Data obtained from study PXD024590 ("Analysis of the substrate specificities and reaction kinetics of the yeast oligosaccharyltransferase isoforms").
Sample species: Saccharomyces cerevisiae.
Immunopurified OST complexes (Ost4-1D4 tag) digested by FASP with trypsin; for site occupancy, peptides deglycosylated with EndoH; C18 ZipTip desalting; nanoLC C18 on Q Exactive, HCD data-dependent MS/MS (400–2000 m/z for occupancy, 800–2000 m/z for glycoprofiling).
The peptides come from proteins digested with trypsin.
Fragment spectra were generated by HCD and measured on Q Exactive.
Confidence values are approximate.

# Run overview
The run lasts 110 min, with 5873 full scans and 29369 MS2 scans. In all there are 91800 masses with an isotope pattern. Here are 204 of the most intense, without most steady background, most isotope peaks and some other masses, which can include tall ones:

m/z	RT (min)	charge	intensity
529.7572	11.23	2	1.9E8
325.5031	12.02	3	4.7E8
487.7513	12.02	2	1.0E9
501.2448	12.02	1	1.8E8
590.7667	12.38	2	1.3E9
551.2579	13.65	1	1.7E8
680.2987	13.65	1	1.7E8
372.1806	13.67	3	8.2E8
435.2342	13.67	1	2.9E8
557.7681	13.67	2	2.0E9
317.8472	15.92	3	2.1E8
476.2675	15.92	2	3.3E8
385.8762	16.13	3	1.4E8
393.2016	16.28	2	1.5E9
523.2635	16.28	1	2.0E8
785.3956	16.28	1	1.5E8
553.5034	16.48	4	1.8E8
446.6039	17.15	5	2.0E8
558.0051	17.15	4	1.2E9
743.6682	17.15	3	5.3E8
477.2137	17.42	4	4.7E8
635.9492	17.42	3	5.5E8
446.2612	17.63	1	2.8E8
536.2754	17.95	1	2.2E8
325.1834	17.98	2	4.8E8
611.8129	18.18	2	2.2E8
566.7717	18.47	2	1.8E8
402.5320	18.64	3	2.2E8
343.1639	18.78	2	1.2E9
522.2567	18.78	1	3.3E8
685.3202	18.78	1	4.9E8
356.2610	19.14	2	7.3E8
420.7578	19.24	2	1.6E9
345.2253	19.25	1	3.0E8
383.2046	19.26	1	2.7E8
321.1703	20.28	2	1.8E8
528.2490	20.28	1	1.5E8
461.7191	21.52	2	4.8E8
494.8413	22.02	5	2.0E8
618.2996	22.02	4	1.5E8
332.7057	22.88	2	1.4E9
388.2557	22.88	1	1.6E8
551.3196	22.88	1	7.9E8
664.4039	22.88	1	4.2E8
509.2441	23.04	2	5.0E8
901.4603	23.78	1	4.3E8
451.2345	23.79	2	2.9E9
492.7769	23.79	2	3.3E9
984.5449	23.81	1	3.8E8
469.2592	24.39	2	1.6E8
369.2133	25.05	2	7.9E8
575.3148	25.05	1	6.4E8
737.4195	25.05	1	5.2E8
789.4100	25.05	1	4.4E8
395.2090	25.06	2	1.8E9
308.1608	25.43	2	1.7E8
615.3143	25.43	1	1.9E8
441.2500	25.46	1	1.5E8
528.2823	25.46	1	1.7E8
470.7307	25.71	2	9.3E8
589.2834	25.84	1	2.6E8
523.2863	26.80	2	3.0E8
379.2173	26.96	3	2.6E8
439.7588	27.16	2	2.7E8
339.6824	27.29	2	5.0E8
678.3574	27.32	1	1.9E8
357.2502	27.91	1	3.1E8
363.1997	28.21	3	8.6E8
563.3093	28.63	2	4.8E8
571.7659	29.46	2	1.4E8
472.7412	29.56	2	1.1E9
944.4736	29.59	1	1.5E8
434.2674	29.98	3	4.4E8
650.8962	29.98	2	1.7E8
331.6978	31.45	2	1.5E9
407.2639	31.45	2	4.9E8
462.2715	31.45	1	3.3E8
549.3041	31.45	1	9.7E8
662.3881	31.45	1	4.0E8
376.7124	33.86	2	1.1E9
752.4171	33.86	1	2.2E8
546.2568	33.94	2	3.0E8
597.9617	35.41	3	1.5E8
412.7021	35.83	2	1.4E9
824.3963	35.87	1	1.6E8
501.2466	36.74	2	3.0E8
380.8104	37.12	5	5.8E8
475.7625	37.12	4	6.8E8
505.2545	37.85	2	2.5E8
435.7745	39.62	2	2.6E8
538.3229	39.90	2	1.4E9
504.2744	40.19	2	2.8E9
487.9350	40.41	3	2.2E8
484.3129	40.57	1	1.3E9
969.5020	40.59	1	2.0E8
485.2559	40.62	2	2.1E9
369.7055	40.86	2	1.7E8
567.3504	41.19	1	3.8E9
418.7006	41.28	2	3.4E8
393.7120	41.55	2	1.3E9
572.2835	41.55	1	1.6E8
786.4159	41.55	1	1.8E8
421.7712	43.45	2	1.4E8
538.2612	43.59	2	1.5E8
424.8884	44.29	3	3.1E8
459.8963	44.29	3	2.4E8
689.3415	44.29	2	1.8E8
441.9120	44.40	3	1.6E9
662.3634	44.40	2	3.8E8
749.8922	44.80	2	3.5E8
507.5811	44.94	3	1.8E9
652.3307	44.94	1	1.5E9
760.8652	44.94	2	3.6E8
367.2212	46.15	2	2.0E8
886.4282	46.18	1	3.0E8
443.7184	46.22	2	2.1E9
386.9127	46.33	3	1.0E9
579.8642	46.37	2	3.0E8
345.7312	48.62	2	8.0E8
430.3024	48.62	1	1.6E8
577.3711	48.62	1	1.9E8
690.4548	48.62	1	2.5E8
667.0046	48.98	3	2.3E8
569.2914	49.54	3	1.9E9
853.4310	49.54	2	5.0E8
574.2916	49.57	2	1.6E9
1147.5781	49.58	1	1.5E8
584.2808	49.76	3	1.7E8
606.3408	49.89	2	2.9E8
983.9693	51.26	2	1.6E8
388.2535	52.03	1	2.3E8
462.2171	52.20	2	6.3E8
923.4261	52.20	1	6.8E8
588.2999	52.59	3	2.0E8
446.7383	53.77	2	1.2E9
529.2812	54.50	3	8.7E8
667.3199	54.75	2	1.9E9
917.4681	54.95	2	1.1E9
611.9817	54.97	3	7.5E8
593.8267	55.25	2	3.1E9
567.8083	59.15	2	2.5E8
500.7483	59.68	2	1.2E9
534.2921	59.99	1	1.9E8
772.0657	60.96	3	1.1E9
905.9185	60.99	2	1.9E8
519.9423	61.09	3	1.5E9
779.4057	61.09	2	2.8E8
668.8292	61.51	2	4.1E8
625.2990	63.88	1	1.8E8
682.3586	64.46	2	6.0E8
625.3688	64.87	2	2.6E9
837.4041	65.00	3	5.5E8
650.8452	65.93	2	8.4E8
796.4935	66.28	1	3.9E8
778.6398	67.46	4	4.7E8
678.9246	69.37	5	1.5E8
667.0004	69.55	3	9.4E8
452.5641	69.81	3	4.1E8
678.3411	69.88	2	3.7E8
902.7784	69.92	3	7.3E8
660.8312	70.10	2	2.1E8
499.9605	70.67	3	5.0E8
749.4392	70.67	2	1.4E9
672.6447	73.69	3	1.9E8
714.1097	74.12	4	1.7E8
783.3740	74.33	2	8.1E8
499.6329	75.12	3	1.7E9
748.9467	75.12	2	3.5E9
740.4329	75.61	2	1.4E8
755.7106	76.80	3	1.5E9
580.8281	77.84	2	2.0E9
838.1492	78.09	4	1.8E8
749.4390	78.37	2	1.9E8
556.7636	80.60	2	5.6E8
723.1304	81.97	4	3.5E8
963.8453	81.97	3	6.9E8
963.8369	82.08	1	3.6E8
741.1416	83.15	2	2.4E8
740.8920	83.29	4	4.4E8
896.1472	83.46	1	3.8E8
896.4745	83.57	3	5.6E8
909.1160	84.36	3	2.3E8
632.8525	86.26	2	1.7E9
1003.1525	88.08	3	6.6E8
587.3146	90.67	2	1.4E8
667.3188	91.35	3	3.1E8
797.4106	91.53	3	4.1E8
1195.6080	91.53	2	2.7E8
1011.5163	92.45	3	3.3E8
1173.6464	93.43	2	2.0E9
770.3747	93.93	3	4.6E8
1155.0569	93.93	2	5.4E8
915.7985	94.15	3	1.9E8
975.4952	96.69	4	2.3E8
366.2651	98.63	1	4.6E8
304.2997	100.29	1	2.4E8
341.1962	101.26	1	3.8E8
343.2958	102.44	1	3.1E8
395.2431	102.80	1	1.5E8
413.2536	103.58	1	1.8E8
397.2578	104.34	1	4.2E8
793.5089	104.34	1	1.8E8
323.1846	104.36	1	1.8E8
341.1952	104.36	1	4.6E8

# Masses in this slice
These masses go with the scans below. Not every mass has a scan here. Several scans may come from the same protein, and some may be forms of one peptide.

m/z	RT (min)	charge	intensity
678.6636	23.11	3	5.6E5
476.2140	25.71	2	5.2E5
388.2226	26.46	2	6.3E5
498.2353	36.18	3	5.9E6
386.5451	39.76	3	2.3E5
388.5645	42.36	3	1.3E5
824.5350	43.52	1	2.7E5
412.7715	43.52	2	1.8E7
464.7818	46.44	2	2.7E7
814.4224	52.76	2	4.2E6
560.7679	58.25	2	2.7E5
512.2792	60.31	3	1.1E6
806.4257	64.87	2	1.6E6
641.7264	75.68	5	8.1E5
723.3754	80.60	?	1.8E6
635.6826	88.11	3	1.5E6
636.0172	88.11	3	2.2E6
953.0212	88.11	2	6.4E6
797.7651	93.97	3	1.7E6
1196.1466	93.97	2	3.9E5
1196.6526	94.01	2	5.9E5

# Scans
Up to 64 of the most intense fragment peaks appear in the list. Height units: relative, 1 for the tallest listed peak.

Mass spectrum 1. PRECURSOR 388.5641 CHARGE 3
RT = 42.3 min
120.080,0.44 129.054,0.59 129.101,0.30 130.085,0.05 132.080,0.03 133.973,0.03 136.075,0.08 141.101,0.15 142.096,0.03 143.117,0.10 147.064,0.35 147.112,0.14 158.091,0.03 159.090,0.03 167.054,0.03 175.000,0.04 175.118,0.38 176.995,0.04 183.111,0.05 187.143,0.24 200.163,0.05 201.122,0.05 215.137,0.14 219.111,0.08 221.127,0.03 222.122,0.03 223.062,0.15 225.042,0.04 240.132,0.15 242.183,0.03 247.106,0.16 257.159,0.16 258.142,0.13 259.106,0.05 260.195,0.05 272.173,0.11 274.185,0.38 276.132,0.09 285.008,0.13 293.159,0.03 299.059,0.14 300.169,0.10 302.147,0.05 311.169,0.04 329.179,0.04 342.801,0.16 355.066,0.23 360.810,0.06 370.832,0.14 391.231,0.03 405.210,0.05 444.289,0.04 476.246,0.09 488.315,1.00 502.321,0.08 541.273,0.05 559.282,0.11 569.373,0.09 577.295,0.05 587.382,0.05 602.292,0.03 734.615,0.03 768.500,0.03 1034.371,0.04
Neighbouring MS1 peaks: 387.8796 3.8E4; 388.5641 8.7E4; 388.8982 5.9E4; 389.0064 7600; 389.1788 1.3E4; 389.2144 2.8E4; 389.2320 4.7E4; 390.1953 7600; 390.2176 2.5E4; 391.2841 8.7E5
Ions assigned: immonium F at 120.080; y1-NH3 at 158.091; y1 at 175.118; b2-H2O at 240.132; y2-NH3 at 257.159; b2 at 258.142; y2 at 274.185; b3-H2O at 311.169; b3 at 329.179; y4 at 488.315; b5-H2O at 559.282; y5-H2O at 569.373; b5 at 577.295; y5 at 587.382
Candidate sequences: {"EKATFVTLVR": "good, 90%"}
Protein: Alpha-1,2 mannosyltransferase KTR1 (KTR1, P27810)

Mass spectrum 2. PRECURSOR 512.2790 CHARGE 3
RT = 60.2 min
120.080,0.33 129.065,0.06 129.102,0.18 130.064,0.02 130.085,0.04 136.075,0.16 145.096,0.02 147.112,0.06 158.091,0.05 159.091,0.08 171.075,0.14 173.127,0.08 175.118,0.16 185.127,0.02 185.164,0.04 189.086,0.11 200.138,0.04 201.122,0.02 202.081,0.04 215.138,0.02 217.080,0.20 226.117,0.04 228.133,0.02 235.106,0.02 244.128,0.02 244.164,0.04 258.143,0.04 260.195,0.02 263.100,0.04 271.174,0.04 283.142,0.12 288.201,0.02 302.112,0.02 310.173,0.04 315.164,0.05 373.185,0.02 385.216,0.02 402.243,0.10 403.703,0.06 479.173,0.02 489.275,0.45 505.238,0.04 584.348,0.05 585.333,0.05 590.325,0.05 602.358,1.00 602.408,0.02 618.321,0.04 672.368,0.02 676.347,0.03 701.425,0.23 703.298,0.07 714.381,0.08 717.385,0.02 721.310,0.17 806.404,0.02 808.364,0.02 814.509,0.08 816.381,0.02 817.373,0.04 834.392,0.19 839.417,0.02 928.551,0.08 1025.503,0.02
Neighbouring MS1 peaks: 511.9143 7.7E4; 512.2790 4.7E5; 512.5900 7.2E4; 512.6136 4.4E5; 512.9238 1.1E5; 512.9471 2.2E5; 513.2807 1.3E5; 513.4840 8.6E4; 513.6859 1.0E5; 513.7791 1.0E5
Ions assigned: immonium F at 120.080; y1-NH3 at 158.091; internal-LS-CO at 173.127; y1 at 175.118; a2 at 189.086; internal-NL-CO at 200.138; internal-LS at 201.122; internal-SN at 202.081; b2 at 217.080; internal-NL at 228.133; internal-DF-CO at 235.106; internal-DK at 244.128; internal-DF at 263.100; y2-NH3 at 271.174; y2 at 288.201; internal-LSN at 315.164; y3-NH3 at 385.216; y3 at 402.243; b4 at 479.173; y4 at 489.275; internal-FDKN at 505.238; y5-H2O at 584.348; y5-NH3 at 585.333; y5 at 602.358; y6 at 701.425; b6-H2O at 703.298; y12 2+ at 717.385; b6 at 721.310; y7 at 814.509; b7-H2O at 816.381; b7-NH3 at 817.373; b7 at 834.392; y8 at 928.551
Candidate sequences: {"TDFDKNLVLSNIR": "firm, 99%"}
Protein: Putative guanine nucleotide-exchange factor SED4 (SED4, P25365)

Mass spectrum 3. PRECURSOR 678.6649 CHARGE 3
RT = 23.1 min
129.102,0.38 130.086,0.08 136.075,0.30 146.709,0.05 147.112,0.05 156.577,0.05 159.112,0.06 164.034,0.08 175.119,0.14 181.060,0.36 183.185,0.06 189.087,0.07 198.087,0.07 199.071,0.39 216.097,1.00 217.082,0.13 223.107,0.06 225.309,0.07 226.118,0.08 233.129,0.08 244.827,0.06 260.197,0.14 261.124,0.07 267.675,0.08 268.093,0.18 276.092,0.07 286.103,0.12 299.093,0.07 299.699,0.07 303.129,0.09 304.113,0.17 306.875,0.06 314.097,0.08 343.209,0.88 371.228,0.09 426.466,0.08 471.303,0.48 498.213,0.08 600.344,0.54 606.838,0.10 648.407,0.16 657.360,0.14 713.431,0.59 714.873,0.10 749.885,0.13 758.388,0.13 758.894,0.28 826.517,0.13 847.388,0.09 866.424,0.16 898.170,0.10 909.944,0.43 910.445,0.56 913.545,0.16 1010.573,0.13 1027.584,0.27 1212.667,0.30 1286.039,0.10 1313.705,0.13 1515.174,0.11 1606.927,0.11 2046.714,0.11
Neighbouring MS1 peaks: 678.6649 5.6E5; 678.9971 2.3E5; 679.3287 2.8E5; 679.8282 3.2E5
Ions assigned: y1 at 175.119; internal-SE-CO at 189.087; b2-H2O at 198.087; b2-NH3 at 199.071; b2 at 216.097; internal-SE at 217.082; b3-NH3 at 286.103; b3 at 303.129; internal-SSE at 304.113; y3 at 343.209; internal-IEK at 371.228; y4 at 471.303; y5 at 600.344; y11 2+ at 606.838; y12 2+ at 657.360; y6 at 713.431; y13 2+ at 714.873; y14 2+ at 758.388; y7 at 826.517; y16 2+ at 866.424; y17 2+ at 909.944; y17 2+ 13C at 910.445; y8 at 913.545; y9 at 1027.584; y11 at 1212.667; y12 at 1313.705
Candidate sequences: {"SQSSESDTGQNSIIEKPAR": "firm, 99%"}
Protein: Bud site selection protein 8 (BUD8, P41698)

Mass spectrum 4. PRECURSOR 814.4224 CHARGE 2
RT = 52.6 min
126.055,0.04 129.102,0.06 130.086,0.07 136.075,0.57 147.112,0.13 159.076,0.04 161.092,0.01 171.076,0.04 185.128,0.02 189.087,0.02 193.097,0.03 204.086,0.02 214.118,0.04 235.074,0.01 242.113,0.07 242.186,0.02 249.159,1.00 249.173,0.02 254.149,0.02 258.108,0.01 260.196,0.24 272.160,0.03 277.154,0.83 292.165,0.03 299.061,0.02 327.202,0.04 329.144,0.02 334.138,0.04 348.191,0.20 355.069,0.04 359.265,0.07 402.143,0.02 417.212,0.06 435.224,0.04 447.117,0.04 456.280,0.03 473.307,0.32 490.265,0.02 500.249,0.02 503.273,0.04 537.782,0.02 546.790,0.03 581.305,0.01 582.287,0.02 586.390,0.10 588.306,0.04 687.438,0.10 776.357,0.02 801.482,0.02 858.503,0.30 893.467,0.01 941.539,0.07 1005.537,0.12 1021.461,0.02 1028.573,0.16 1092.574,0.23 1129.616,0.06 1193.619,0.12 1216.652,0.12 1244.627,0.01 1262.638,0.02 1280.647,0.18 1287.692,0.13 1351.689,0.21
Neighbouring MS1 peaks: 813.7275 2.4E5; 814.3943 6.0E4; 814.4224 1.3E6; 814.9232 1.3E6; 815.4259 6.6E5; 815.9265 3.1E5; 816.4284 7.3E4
Ions assigned: y1-H2O at 129.102; y1-NH3 at 130.086; immonium Y at 136.075; y1 at 147.112; internal-AS at 159.076; internal-ST-CO at 161.092; internal-ST-H2O at 171.076; internal-LA at 185.128; internal-ST at 189.087; internal-NV at 214.118; internal-SM[Oxidation] at 235.074; y2-H2O at 242.186; a2 at 249.159; internal-LAS-H2O at 254.149; y2 at 260.196; internal-LAS at 272.160; b2 at 277.154; internal-INV at 327.202; b3 at 348.191; y3 at 359.265; b4-H2O at 417.212; b4 at 435.224; y4-NH3 at 456.280; y4 at 473.307; y9 2+ at 503.273; y10-H2O 2+ at 537.782; y10 2+ at 546.790; y5 at 586.390; y11-H2O 2+ at 588.306; y6 at 687.438; y7 at 801.482; y8 at 858.503; y9-CH4SO at 941.539; y9 at 1005.537; y10-CH4SO at 1028.573; y10 at 1092.574; y11-CH4SO at 1129.616; y11 at 1193.619; y12-CH4SO at 1216.652; y12-H2O at 1262.638; y12 at 1280.647; y13-CH4SO at 1287.692; y13 at 1351.689
Candidate sequences: {"YLASTSM[Oxidation]GNTINVLK": "firm, 99%"}
Protein: Putative guanine nucleotide-exchange factor SED4 (SED4, P25365)

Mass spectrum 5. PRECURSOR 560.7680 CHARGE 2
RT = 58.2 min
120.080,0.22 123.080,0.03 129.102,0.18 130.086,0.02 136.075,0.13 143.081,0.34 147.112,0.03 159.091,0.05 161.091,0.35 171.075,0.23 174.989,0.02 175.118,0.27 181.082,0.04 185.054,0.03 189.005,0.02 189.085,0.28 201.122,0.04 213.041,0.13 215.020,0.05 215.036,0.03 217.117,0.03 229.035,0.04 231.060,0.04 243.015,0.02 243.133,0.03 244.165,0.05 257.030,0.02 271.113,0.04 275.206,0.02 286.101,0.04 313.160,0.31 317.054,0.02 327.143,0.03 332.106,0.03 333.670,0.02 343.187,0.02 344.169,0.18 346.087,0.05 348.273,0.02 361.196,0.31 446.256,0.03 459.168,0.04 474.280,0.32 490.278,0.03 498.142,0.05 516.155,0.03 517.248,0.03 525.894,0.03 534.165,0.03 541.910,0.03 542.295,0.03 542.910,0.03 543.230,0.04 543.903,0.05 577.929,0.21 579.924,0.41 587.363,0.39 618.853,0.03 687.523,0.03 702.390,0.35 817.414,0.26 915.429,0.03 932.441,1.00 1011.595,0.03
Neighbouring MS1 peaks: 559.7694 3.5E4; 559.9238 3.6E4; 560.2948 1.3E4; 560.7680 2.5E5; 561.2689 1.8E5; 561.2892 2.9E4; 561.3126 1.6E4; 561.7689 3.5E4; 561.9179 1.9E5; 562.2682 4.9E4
Ions assigned: immonium W at 159.091; a2 at 161.091; b2-H2O at 171.075; y1 at 175.118; b2 at 189.085; internal-DD at 231.060; b3-H2O at 286.101; internal-TDD at 332.106; y5-NH3 2+ at 343.187; y2-NH3 at 344.169; internal-DDD at 346.087; y2 at 361.196; internal-DDDL at 459.168; y3 at 474.280; b5-H2O at 516.155; y8 2+ at 517.248; b5 at 534.165; y4 at 587.363; y5 at 702.390; y6 at 817.414; y7 at 932.441
Candidate sequences: {"STDDDLIWR": "firm, 99%"}
Protein: Dolichyl-phosphate-mannose--protein mannosyltransferase 3 (PMT3, P47190)

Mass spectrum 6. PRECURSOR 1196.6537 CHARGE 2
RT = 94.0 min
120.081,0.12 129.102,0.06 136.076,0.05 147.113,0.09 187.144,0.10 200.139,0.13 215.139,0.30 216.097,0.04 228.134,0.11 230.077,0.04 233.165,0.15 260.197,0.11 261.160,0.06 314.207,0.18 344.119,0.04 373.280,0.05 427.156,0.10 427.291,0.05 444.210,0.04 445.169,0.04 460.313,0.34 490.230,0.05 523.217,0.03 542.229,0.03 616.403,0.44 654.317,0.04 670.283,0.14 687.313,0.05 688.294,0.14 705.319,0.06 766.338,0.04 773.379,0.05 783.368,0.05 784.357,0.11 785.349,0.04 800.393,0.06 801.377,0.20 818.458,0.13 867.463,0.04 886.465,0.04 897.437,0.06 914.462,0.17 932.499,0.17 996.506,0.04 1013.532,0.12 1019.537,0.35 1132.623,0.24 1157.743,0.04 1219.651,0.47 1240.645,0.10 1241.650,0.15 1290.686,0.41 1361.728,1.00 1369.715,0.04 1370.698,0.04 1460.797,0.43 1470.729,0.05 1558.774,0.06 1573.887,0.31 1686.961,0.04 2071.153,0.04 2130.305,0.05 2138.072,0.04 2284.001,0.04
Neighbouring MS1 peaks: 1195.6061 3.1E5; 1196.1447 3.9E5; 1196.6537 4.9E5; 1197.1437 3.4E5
Ions assigned: immonium F at 120.081; y1-H2O at 129.102; y1 at 147.113; internal-TL-CO at 187.144; internal-LN-CO at 200.139; internal-TL at 215.139; internal-NT at 216.097; internal-LN at 228.134; internal-ND at 230.077; a2 at 233.165; y2 at 260.197; b2 at 261.160; internal-SLL at 314.207; internal-NDN at 344.119; y3 at 373.280; internal-TLLV at 427.291; internal-DNTL at 444.210; internal-NDNT at 445.169; y4 at 460.313; b4 at 490.230; y6 at 616.403; b6-H2O at 687.313; b6-NH3 at 688.294; b6 at 705.319; b7-H2O at 800.393; b7-NH3 at 801.377; y8 at 818.458; b8-NH3 at 914.462; y9 at 932.499; b9-NH3 at 1013.532; y10 at 1019.537; y11 at 1132.623; y12 at 1219.651; b12-H2O at 1241.650; y13 at 1290.686; y14 at 1361.728; y15 at 1460.797; y16 at 1573.887; y17 at 1686.961
Candidate sequences: {"FLNDNTLLVAASLSNSDGVSLLK via the M+1 peak": "good, 90%"}
Protein: Putative guanine nucleotide-exchange factor SED4 (SED4, P25365)

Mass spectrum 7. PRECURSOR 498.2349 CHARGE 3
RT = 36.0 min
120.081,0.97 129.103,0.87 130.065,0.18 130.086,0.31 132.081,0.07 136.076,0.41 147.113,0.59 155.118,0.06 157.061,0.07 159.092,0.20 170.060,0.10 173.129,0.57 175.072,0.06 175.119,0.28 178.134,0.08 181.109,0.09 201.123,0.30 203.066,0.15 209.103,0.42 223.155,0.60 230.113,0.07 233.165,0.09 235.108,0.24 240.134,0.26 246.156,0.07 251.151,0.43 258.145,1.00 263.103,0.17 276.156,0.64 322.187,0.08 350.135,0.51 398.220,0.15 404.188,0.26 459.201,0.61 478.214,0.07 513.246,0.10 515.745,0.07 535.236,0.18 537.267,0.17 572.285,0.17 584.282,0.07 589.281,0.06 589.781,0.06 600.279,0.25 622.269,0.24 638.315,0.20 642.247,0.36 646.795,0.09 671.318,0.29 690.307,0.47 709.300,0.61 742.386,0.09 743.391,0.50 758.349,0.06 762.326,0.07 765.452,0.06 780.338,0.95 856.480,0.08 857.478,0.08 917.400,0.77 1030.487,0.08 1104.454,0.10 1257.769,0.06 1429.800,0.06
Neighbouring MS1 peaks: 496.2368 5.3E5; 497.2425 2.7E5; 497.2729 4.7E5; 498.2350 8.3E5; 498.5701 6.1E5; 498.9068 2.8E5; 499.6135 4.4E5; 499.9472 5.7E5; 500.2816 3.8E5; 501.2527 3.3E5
Ions assigned: immonium F at 120.081; y1-H2O at 129.103; y1-NH3 at 130.086; y1 at 147.113; internal-SS-H2O at 157.061; a2 at 173.129; internal-SS at 175.072; internal-HA-CO at 181.109; b2 at 201.123; internal-SD at 203.066; internal-HA at 209.103; internal-LH-CO at 223.155; internal-DF-CO at 235.108; internal-LH at 251.151; y2-H2O at 258.145; internal-DF at 263.103; y2 at 276.156; internal-LHA at 322.187; internal-SDF at 350.135; internal-FLH at 398.220; y9 2+ at 459.201; y4 at 478.214; internal-DFLH at 513.246; y10 2+ at 515.745; y5 at 535.236; y11 2+ at 589.281; y11 2+ 13C at 589.781; y6 at 622.269; y12 2+ at 646.795; y13 2+ at 690.307; y7 at 709.300; y8-H2O at 762.326; y8 at 780.338; y9 at 917.400; y10 at 1030.487
Candidate sequences: {"LSDFLHASSGSDEK": "fair, 75%"}

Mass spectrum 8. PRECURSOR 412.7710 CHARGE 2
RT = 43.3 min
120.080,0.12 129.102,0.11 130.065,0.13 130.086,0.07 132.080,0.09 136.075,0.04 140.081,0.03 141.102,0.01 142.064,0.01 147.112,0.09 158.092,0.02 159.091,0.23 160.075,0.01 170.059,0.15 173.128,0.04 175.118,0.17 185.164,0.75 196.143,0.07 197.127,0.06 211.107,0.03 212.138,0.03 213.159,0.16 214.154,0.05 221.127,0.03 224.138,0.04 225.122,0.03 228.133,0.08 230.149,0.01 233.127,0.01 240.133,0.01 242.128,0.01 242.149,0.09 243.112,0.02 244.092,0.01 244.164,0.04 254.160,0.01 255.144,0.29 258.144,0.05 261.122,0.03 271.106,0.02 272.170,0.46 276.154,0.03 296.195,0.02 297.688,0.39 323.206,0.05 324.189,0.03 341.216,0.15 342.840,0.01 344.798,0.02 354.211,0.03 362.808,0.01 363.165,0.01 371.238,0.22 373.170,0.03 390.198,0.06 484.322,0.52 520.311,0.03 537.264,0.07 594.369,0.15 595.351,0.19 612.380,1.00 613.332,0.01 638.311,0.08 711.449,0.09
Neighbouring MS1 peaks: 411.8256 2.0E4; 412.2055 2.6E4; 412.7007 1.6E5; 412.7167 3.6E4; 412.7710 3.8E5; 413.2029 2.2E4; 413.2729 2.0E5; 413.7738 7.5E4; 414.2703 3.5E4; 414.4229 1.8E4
Ions assigned: y1-NH3 at 158.092; y1 at 175.118; a2 at 185.164; internal-VP at 197.127; b2 at 213.159; internal-QL-CO at 214.154; internal-VQ at 228.133; internal-QL at 242.149; y2-H2O at 254.160; y2-NH3 at 255.144; y2 at 272.170; b3-H2O at 323.206; b3-NH3 at 324.189; b3 at 341.216; y3-NH3 at 354.211; y3 at 371.238; y4 at 484.322; y5-NH3 at 595.351; y5 at 612.380; y6 at 711.449
Candidate sequences: {"LVQLVPR": "firm, 99%"}
Protein: Putative guanine nucleotide-exchange factor SED4 (SED4, P25365)

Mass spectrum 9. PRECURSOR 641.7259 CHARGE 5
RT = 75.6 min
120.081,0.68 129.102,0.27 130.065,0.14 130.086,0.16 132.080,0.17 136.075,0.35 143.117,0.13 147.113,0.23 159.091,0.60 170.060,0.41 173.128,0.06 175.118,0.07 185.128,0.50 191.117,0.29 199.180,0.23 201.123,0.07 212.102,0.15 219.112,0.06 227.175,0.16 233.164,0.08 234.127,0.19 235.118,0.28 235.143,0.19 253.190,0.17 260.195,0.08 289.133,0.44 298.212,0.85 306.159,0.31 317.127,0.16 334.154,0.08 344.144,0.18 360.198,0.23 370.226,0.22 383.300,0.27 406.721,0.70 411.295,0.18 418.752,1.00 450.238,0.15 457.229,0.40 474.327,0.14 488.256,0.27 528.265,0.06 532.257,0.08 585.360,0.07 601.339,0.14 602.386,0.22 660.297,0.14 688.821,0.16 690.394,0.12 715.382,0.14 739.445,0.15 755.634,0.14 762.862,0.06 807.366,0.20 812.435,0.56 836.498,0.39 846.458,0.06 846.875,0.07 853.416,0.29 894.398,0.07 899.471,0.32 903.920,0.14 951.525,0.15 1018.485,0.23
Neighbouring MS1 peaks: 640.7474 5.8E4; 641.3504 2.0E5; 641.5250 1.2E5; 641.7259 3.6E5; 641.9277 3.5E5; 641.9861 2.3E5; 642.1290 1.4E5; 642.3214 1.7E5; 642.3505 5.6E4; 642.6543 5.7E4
Ions assigned: immonium F at 120.081; y1-H2O at 129.102; y1-NH3 at 130.086; y1 at 147.113; immonium W at 159.091; y2 at 260.195; a2 at 306.159; b2 at 334.154; y6 2+ at 370.226; y7 2+ at 418.752; y4 at 474.327; b13 3+ at 532.257; y5-NH3 at 585.360; y5 at 602.386; internal-PHQTLL at 690.394; y6 at 739.445; y7 at 836.498; b14-NH3 2+ at 846.875; y8 at 951.525
Candidate sequences: {"WFLSERPPNC[Carbamidomethyl]HVADLETSLDPHQTLLK via the M+1 peak": "good, 85%"}
Protein: Inositol phosphorylceramide synthase catalytic subunit AUR1 (AUR1, P36107)

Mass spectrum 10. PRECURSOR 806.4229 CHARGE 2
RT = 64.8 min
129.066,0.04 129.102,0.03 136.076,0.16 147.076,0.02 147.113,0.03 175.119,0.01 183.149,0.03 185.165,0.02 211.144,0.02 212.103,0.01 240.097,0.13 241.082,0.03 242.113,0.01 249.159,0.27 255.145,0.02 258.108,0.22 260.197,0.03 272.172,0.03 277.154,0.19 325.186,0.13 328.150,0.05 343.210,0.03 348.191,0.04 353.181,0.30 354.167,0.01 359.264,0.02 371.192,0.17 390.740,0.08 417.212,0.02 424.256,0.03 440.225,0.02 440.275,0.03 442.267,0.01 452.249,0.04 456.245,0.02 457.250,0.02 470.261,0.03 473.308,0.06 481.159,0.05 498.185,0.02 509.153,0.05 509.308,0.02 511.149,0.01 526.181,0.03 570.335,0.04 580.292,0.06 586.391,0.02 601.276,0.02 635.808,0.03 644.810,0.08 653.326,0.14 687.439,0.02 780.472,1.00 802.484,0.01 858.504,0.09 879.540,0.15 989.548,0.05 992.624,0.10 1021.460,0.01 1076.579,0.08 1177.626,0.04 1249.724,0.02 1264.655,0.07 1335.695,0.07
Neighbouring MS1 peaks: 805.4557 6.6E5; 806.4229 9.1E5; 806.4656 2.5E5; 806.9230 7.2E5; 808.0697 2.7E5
Against scan 4, the neutral mass is about 16.00 Da lighter. The peaks in common include that scan's b3, y1, y2, y3, y4, y5, y6 and y8. Moved by the same mass: that scan's y9 to 989.548, y10 to 1076.579, y11 to 1177.626, y12 to 1264.655, y13 to 1335.695.
Ions assigned: y1-H2O at 129.102; immonium Y at 136.076; y1 at 147.113; a2 at 249.159; y2 at 260.197; b2 at 277.154; b3 at 348.191; y3 at 359.264; b4-H2O at 417.212; y4 at 473.308; y5 at 586.391; y6 at 687.439; y8 at 858.504; y9 at 989.548; y10 at 1076.579; y11 at 1177.626; y12 at 1264.655; y13 at 1335.695
Candidate sequences: {"YLASTSMGNTINVLK": "firm, 99%"}
Protein: Putative guanine nucleotide-exchange factor SED4 (SED4, P25365)

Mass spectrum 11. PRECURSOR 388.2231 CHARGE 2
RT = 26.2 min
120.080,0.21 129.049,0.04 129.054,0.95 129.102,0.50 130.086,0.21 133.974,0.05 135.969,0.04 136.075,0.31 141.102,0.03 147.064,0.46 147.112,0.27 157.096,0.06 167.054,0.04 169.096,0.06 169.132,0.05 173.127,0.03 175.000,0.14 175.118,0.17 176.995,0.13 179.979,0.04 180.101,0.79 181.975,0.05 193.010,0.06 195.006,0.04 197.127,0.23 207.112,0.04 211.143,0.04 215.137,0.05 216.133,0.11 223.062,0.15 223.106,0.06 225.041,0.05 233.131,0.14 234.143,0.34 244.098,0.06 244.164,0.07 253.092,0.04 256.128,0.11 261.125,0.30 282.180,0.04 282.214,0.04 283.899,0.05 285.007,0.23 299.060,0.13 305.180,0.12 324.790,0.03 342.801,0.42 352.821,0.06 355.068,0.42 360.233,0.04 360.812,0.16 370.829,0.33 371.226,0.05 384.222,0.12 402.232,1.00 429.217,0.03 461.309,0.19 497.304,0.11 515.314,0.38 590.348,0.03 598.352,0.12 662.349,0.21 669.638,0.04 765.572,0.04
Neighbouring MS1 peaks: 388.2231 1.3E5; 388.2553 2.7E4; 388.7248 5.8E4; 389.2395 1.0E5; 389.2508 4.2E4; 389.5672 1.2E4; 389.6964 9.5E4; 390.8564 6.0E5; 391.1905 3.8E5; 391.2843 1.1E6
Ions assigned: y1-H2O at 129.102; y1-NH3 at 130.086; y1 at 147.112; b2-CH4SO at 197.127; y2-H2O at 216.133; a2 at 233.131; y2 at 234.143; internal-PAS at 256.128; b2 at 261.125; internal-IPA at 282.180; y3 at 305.180; y4-H2O at 384.222; y4 at 402.232; internal-M[Oxidation]IPA at 429.217; y5-H2O at 497.304; y5 at 515.314; y6-CH4SO at 598.352; y6 at 662.349
Candidate sequences: {"IM[Oxidation]IPASK": "firm, 99%"}
Protein: Alpha-1,2 mannosyltransferase KTR1 (KTR1, P27810)

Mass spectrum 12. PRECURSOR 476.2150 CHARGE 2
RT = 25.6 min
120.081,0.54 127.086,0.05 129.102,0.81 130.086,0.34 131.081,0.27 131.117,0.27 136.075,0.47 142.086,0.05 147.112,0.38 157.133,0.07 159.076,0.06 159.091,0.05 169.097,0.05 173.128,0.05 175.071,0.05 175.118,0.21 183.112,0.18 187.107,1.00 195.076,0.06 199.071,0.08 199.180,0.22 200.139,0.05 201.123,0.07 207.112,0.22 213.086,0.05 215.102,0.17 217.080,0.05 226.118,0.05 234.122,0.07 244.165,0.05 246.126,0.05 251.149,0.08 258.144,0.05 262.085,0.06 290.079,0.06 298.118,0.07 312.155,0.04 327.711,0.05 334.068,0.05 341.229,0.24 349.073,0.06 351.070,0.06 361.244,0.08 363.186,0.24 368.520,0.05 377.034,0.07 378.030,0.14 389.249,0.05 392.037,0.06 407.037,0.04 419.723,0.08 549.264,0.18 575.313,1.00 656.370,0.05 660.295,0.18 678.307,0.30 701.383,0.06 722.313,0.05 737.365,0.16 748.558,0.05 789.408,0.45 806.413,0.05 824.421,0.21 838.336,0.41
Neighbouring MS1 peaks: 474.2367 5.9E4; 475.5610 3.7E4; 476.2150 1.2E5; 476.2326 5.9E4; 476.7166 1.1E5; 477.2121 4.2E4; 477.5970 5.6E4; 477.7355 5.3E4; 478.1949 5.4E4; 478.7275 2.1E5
Ions assigned: y1-H2O at 129.102; y1-NH3 at 130.086; y1 at 147.112; immonium W at 159.091; a2 at 246.126; y2-H2O at 258.144; y3 at 363.186; y4 at 549.264; y5-H2O at 660.295; y5 at 678.307; y6 at 838.336
Candidate sequences: {"LC[Carbamidomethyl]EWSEK": "firm, 99%"}
Protein: Dolichyl-phosphate-mannose--protein mannosyltransferase 3 (PMT3, P47190)

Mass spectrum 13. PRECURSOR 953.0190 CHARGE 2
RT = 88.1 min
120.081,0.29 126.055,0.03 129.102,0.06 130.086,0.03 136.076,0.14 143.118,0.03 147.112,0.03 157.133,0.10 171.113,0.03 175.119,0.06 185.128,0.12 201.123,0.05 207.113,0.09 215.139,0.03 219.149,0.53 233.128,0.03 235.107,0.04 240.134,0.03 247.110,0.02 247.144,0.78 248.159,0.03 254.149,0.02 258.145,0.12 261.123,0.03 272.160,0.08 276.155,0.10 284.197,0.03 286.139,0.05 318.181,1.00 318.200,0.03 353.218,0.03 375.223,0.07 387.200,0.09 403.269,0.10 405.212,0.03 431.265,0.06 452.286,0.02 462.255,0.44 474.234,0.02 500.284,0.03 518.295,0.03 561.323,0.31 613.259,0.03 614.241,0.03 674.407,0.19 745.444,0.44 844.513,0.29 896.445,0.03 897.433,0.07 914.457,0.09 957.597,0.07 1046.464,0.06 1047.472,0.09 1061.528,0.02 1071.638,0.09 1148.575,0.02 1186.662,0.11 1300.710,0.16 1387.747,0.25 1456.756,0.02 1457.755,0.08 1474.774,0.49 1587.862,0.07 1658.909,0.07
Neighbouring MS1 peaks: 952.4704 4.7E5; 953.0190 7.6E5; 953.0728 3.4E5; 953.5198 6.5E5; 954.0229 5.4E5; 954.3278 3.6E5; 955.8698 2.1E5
Ions assigned: immonium F at 120.081; y1-H2O at 129.102; y1-NH3 at 130.086; internal-VA-CO at 143.118; y1 at 147.112; internal-AL-CO at 157.133; internal-VA at 171.113; internal-AL at 185.128; internal-LS at 201.123; a2 at 219.149; b2 at 247.144; internal-ALS-H2O at 254.149; y2-H2O at 258.145; internal-ALS at 272.160; y2 at 276.155; internal-VAL at 284.197; b3 at 318.181; y3 at 375.223; a4 at 403.269; b4 at 431.265; y4 at 462.255; b5-H2O at 500.284; b5 at 518.295; y5 at 561.323; y6 at 674.407; y7 at 745.444; y8 at 844.513; y9 at 957.597; b10 at 1061.528; y10 at 1071.638; y11 at 1186.662; y12 at 1300.710; y13 at 1387.747; y14-H2O at 1456.756; y14-NH3 at 1457.755; y14 at 1474.774; y15 at 1587.862
Candidate sequences: {"FVALSSNDNLVAIVSVEK": "firm, 99%"}
Protein: Putative guanine nucleotide-exchange factor SED4 (SED4, P25365)

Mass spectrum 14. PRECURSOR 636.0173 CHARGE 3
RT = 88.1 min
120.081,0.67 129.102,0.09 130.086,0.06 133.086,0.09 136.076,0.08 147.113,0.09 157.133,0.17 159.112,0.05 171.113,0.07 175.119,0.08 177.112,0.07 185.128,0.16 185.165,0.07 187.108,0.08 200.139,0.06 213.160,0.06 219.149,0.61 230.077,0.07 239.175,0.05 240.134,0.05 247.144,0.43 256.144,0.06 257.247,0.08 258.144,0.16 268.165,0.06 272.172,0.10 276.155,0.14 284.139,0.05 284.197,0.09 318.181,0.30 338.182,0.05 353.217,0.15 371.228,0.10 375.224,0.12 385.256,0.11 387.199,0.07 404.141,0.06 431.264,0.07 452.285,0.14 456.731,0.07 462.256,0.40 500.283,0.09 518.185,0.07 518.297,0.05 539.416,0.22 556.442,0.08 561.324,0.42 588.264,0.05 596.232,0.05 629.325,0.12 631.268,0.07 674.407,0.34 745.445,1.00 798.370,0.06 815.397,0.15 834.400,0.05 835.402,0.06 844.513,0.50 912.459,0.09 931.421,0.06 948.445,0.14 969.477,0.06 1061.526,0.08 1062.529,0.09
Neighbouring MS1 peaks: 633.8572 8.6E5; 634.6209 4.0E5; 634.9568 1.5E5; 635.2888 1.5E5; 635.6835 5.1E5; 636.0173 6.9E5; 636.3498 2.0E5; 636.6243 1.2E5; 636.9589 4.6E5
Ions assigned: immonium F at 120.081; y1-H2O at 129.102; y1-NH3 at 130.086; y1 at 147.113; internal-AL-CO at 157.133; internal-VS-CO at 159.112; internal-VA at 171.113; internal-AL at 185.128; internal-LV-CO at 185.165; internal-VS at 187.108; internal-LV at 213.160; a2 at 219.149; internal-ND at 230.077; b2 at 247.144; y2-H2O at 258.144; y2 at 276.155; internal-VAL at 284.197; b3 at 318.181; internal-VALS at 371.228; y3 at 375.224; internal-SSND at 404.141; b4 at 431.264; y4 at 462.256; b5-H2O at 500.283; b5 at 518.297; y5 at 561.324; y6 at 674.407; y7 at 745.445; b8 at 834.400; b8 13C at 835.402; y8 at 844.513; b9-NH3 at 931.421; b9 at 948.445; b10 at 1061.526; b10 13C at 1062.529
Candidate sequences: {"FVALSSNDNLVAIVSVEK via the M+1 peak": "firm, 99%"}
Protein: Putative guanine nucleotide-exchange factor SED4 (SED4, P25365)

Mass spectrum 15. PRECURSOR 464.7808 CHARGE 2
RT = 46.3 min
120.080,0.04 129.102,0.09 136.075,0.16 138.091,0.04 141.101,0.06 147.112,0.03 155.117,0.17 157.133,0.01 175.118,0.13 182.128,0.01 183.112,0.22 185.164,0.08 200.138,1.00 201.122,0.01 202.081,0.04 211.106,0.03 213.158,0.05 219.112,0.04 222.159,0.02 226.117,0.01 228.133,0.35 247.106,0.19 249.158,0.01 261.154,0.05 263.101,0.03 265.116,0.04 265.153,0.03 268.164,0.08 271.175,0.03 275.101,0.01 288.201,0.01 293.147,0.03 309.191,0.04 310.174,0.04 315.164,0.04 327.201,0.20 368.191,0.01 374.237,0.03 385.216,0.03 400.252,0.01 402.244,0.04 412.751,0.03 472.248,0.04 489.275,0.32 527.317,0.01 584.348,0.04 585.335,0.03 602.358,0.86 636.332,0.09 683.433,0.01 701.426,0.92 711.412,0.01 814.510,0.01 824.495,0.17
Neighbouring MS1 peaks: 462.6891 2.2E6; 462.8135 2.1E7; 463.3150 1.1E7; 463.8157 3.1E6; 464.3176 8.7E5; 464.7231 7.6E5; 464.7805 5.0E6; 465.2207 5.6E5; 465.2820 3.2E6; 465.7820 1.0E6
Relative to scan 2, this peptide measures about 606.27 Da lighter. Shared peaks include that scan's y1, y2, y3, y4, y5, y6 and y7.
Ions assigned: y1 at 175.118; internal-LS-H2O at 183.112; internal-LV-CO at 185.164; a2 at 200.138; internal-LS at 201.122; internal-SN at 202.081; b2-NH3 at 211.106; internal-LV at 213.158; b2 at 228.133; y2-NH3 at 271.175; y2 at 288.201; b3-H2O at 309.191; b3-NH3 at 310.174; internal-LSN at 315.164; b3 at 327.201; y3-NH3 at 385.216; y3 at 402.244; y4-NH3 at 472.248; y4 at 489.275; b5 at 527.317; y5-H2O at 584.348; y5-NH3 at 585.335; y5 at 602.358; y6 at 701.426; y7 at 814.510
Candidate sequences: {"NLVLSNIR": "firm, 99%"}
Protein: Putative guanine nucleotide-exchange factor SED4 (SED4, P25365)

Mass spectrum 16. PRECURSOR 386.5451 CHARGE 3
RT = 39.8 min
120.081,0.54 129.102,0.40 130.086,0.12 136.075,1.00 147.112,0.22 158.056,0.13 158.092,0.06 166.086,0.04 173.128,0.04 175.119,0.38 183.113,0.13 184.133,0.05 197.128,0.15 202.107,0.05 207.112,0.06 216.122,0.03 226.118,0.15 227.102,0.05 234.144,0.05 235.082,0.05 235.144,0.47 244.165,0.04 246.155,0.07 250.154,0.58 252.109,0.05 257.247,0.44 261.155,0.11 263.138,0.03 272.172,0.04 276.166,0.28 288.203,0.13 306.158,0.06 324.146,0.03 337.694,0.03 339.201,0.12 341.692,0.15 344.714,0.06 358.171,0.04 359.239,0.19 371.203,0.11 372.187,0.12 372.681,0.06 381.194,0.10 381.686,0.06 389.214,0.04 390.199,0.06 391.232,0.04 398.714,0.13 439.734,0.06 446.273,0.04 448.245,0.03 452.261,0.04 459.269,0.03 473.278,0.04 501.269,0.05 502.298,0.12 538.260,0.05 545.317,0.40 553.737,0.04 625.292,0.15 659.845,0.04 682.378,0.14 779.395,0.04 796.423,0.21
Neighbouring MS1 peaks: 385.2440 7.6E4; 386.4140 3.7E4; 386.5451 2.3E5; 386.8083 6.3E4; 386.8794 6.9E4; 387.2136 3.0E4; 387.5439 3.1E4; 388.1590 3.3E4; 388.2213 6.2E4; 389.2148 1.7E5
Ions assigned: immonium Y at 136.075; y1-NH3 at 158.092; y1 at 175.119; a2 at 235.144; y2 at 246.155; b2 at 263.138; y5 2+ at 341.692; y3 at 359.239; y6-NH3 2+ at 390.199; y6 2+ at 398.714; y7-NH3 2+ at 439.734; y7 2+ at 448.245; y4 at 545.317; y5 at 682.378; y6-NH3 at 779.395; y6 at 796.423
Candidate sequences: {"VYVNHWLAR": "firm, 99%"}
Protein: Dolichyl-phosphate-mannose--protein mannosyltransferase 3 (PMT3, P47190)

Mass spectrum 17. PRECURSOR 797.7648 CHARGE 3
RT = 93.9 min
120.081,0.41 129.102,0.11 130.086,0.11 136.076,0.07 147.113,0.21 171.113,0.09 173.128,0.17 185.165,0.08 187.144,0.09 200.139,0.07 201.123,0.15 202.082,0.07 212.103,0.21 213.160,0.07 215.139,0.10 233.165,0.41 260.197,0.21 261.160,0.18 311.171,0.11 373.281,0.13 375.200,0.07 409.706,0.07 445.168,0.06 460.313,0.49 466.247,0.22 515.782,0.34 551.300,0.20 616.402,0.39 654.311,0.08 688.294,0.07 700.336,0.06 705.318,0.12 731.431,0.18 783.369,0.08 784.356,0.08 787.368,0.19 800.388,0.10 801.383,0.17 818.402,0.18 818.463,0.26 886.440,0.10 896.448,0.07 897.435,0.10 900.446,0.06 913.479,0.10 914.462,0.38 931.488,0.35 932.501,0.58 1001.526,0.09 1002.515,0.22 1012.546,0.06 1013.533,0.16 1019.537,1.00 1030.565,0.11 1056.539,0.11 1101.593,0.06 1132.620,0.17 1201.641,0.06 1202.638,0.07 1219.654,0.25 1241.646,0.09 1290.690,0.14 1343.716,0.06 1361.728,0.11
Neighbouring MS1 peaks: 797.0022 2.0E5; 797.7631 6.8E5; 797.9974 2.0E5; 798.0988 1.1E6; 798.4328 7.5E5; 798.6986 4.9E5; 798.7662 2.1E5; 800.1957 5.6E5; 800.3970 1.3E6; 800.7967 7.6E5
Ions assigned: immonium F at 120.081; y1-H2O at 129.102; y1-NH3 at 130.086; y1 at 147.113; internal-VA at 171.113; internal-SL-CO at 173.128; internal-LV-CO at 185.165; y3 2+ at 187.144; internal-SL at 201.123; internal-SN at 202.082; internal-LV at 213.160; internal-TL at 215.139; a2 at 233.165; y2 at 260.197; b2 at 261.160; y3 at 373.281; b3 at 375.200; internal-NDNT at 445.168; y4 at 460.313; y6 at 616.402; b6-NH3 at 688.294; b6 at 705.318; y7 at 731.431; b7-H2O at 800.388; b7-NH3 at 801.383; b7 at 818.402; y8 at 818.463; b8-H2O at 913.479; b8-NH3 at 914.462; b8 at 931.488; y9 at 932.501; y10-H2O at 1001.526; y10-NH3 at 1002.515; b9-H2O at 1012.546; b9-NH3 at 1013.533; y10 at 1019.537; b9 at 1030.565; b10 at 1101.593; y11 at 1132.620; y12-H2O at 1201.641; y12-H2O 13C at 1202.638; y12 at 1219.654; b12-H2O at 1241.646; y13 at 1290.690; y14-H2O at 1343.716; y14 at 1361.728
Candidate sequences: {"FLNDNTLLVAASLSNSDGVSLLK": "firm, 99%"}
Protein: Putative guanine nucleotide-exchange factor SED4 (SED4, P25365)

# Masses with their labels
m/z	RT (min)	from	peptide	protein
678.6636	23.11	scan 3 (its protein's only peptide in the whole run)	SQSSESDTGQNSIIEKPAR	BUD8 (rests on one peptide)
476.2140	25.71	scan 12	LC[Carbamidomethyl]EWSEK	PMT3
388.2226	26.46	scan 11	IM[Oxidation]IPASK	KTR1
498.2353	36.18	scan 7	LSDFLHASSGSDEK (uncertain)	-
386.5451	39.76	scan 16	VYVNHWLAR	PMT3
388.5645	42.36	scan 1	EKATFVTLVR	KTR1
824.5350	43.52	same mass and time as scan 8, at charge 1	LVQLVPR	SED4
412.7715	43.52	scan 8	LVQLVPR	SED4
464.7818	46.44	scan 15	NLVLSNIR	SED4
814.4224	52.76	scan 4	YLASTSM[Oxidation]GNTINVLK	SED4
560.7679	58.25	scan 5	STDDDLIWR	PMT3
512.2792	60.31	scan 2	TDFDKNLVLSNIR	SED4
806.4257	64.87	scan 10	YLASTSMGNTINVLK	SED4
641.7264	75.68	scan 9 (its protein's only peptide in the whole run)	WFLSERPPNC[Carbamidomethyl]HVADLETSLDPHQTLLK via the M+1 peak	AUR1 (rests on one peptide)
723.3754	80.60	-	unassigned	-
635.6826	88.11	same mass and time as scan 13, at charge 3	FVALSSNDNLVAIVSVEK	SED4
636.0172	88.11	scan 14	FVALSSNDNLVAIVSVEK via the M+1 peak	SED4
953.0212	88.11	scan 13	FVALSSNDNLVAIVSVEK	SED4
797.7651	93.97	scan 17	FLNDNTLLVAASLSNSDGVSLLK	SED4
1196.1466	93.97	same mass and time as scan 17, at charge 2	FLNDNTLLVAASLSNSDGVSLLK	SED4
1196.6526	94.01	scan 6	FLNDNTLLVAASLSNSDGVSLLK via the M+1 peak	SED4

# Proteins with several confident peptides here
- Scans 1 and 11: 2 peptides of Alpha-1,2 mannosyltransferase KTR1 (KTR1, P27810). These scans cover residues 4-10 and 71-80 of its 393 residues.
- Scans 2, 4, 6, 8, 10, 13, 14, 15 and 17: 6 peptides of Putative guanine nucleotide-exchange factor SED4 (SED4, P25365). These scans cover residues 206-241, 275-292, 295-301 and 318-332 of its 1065 residues.
- Scans 5, 12 and 16: 3 peptides of Dolichyl-phosphate-mannose--protein mannosyltransferase 3 (PMT3, P47190). These scans cover residues 13-21, 274-282 and 585-591 of its 753 residues.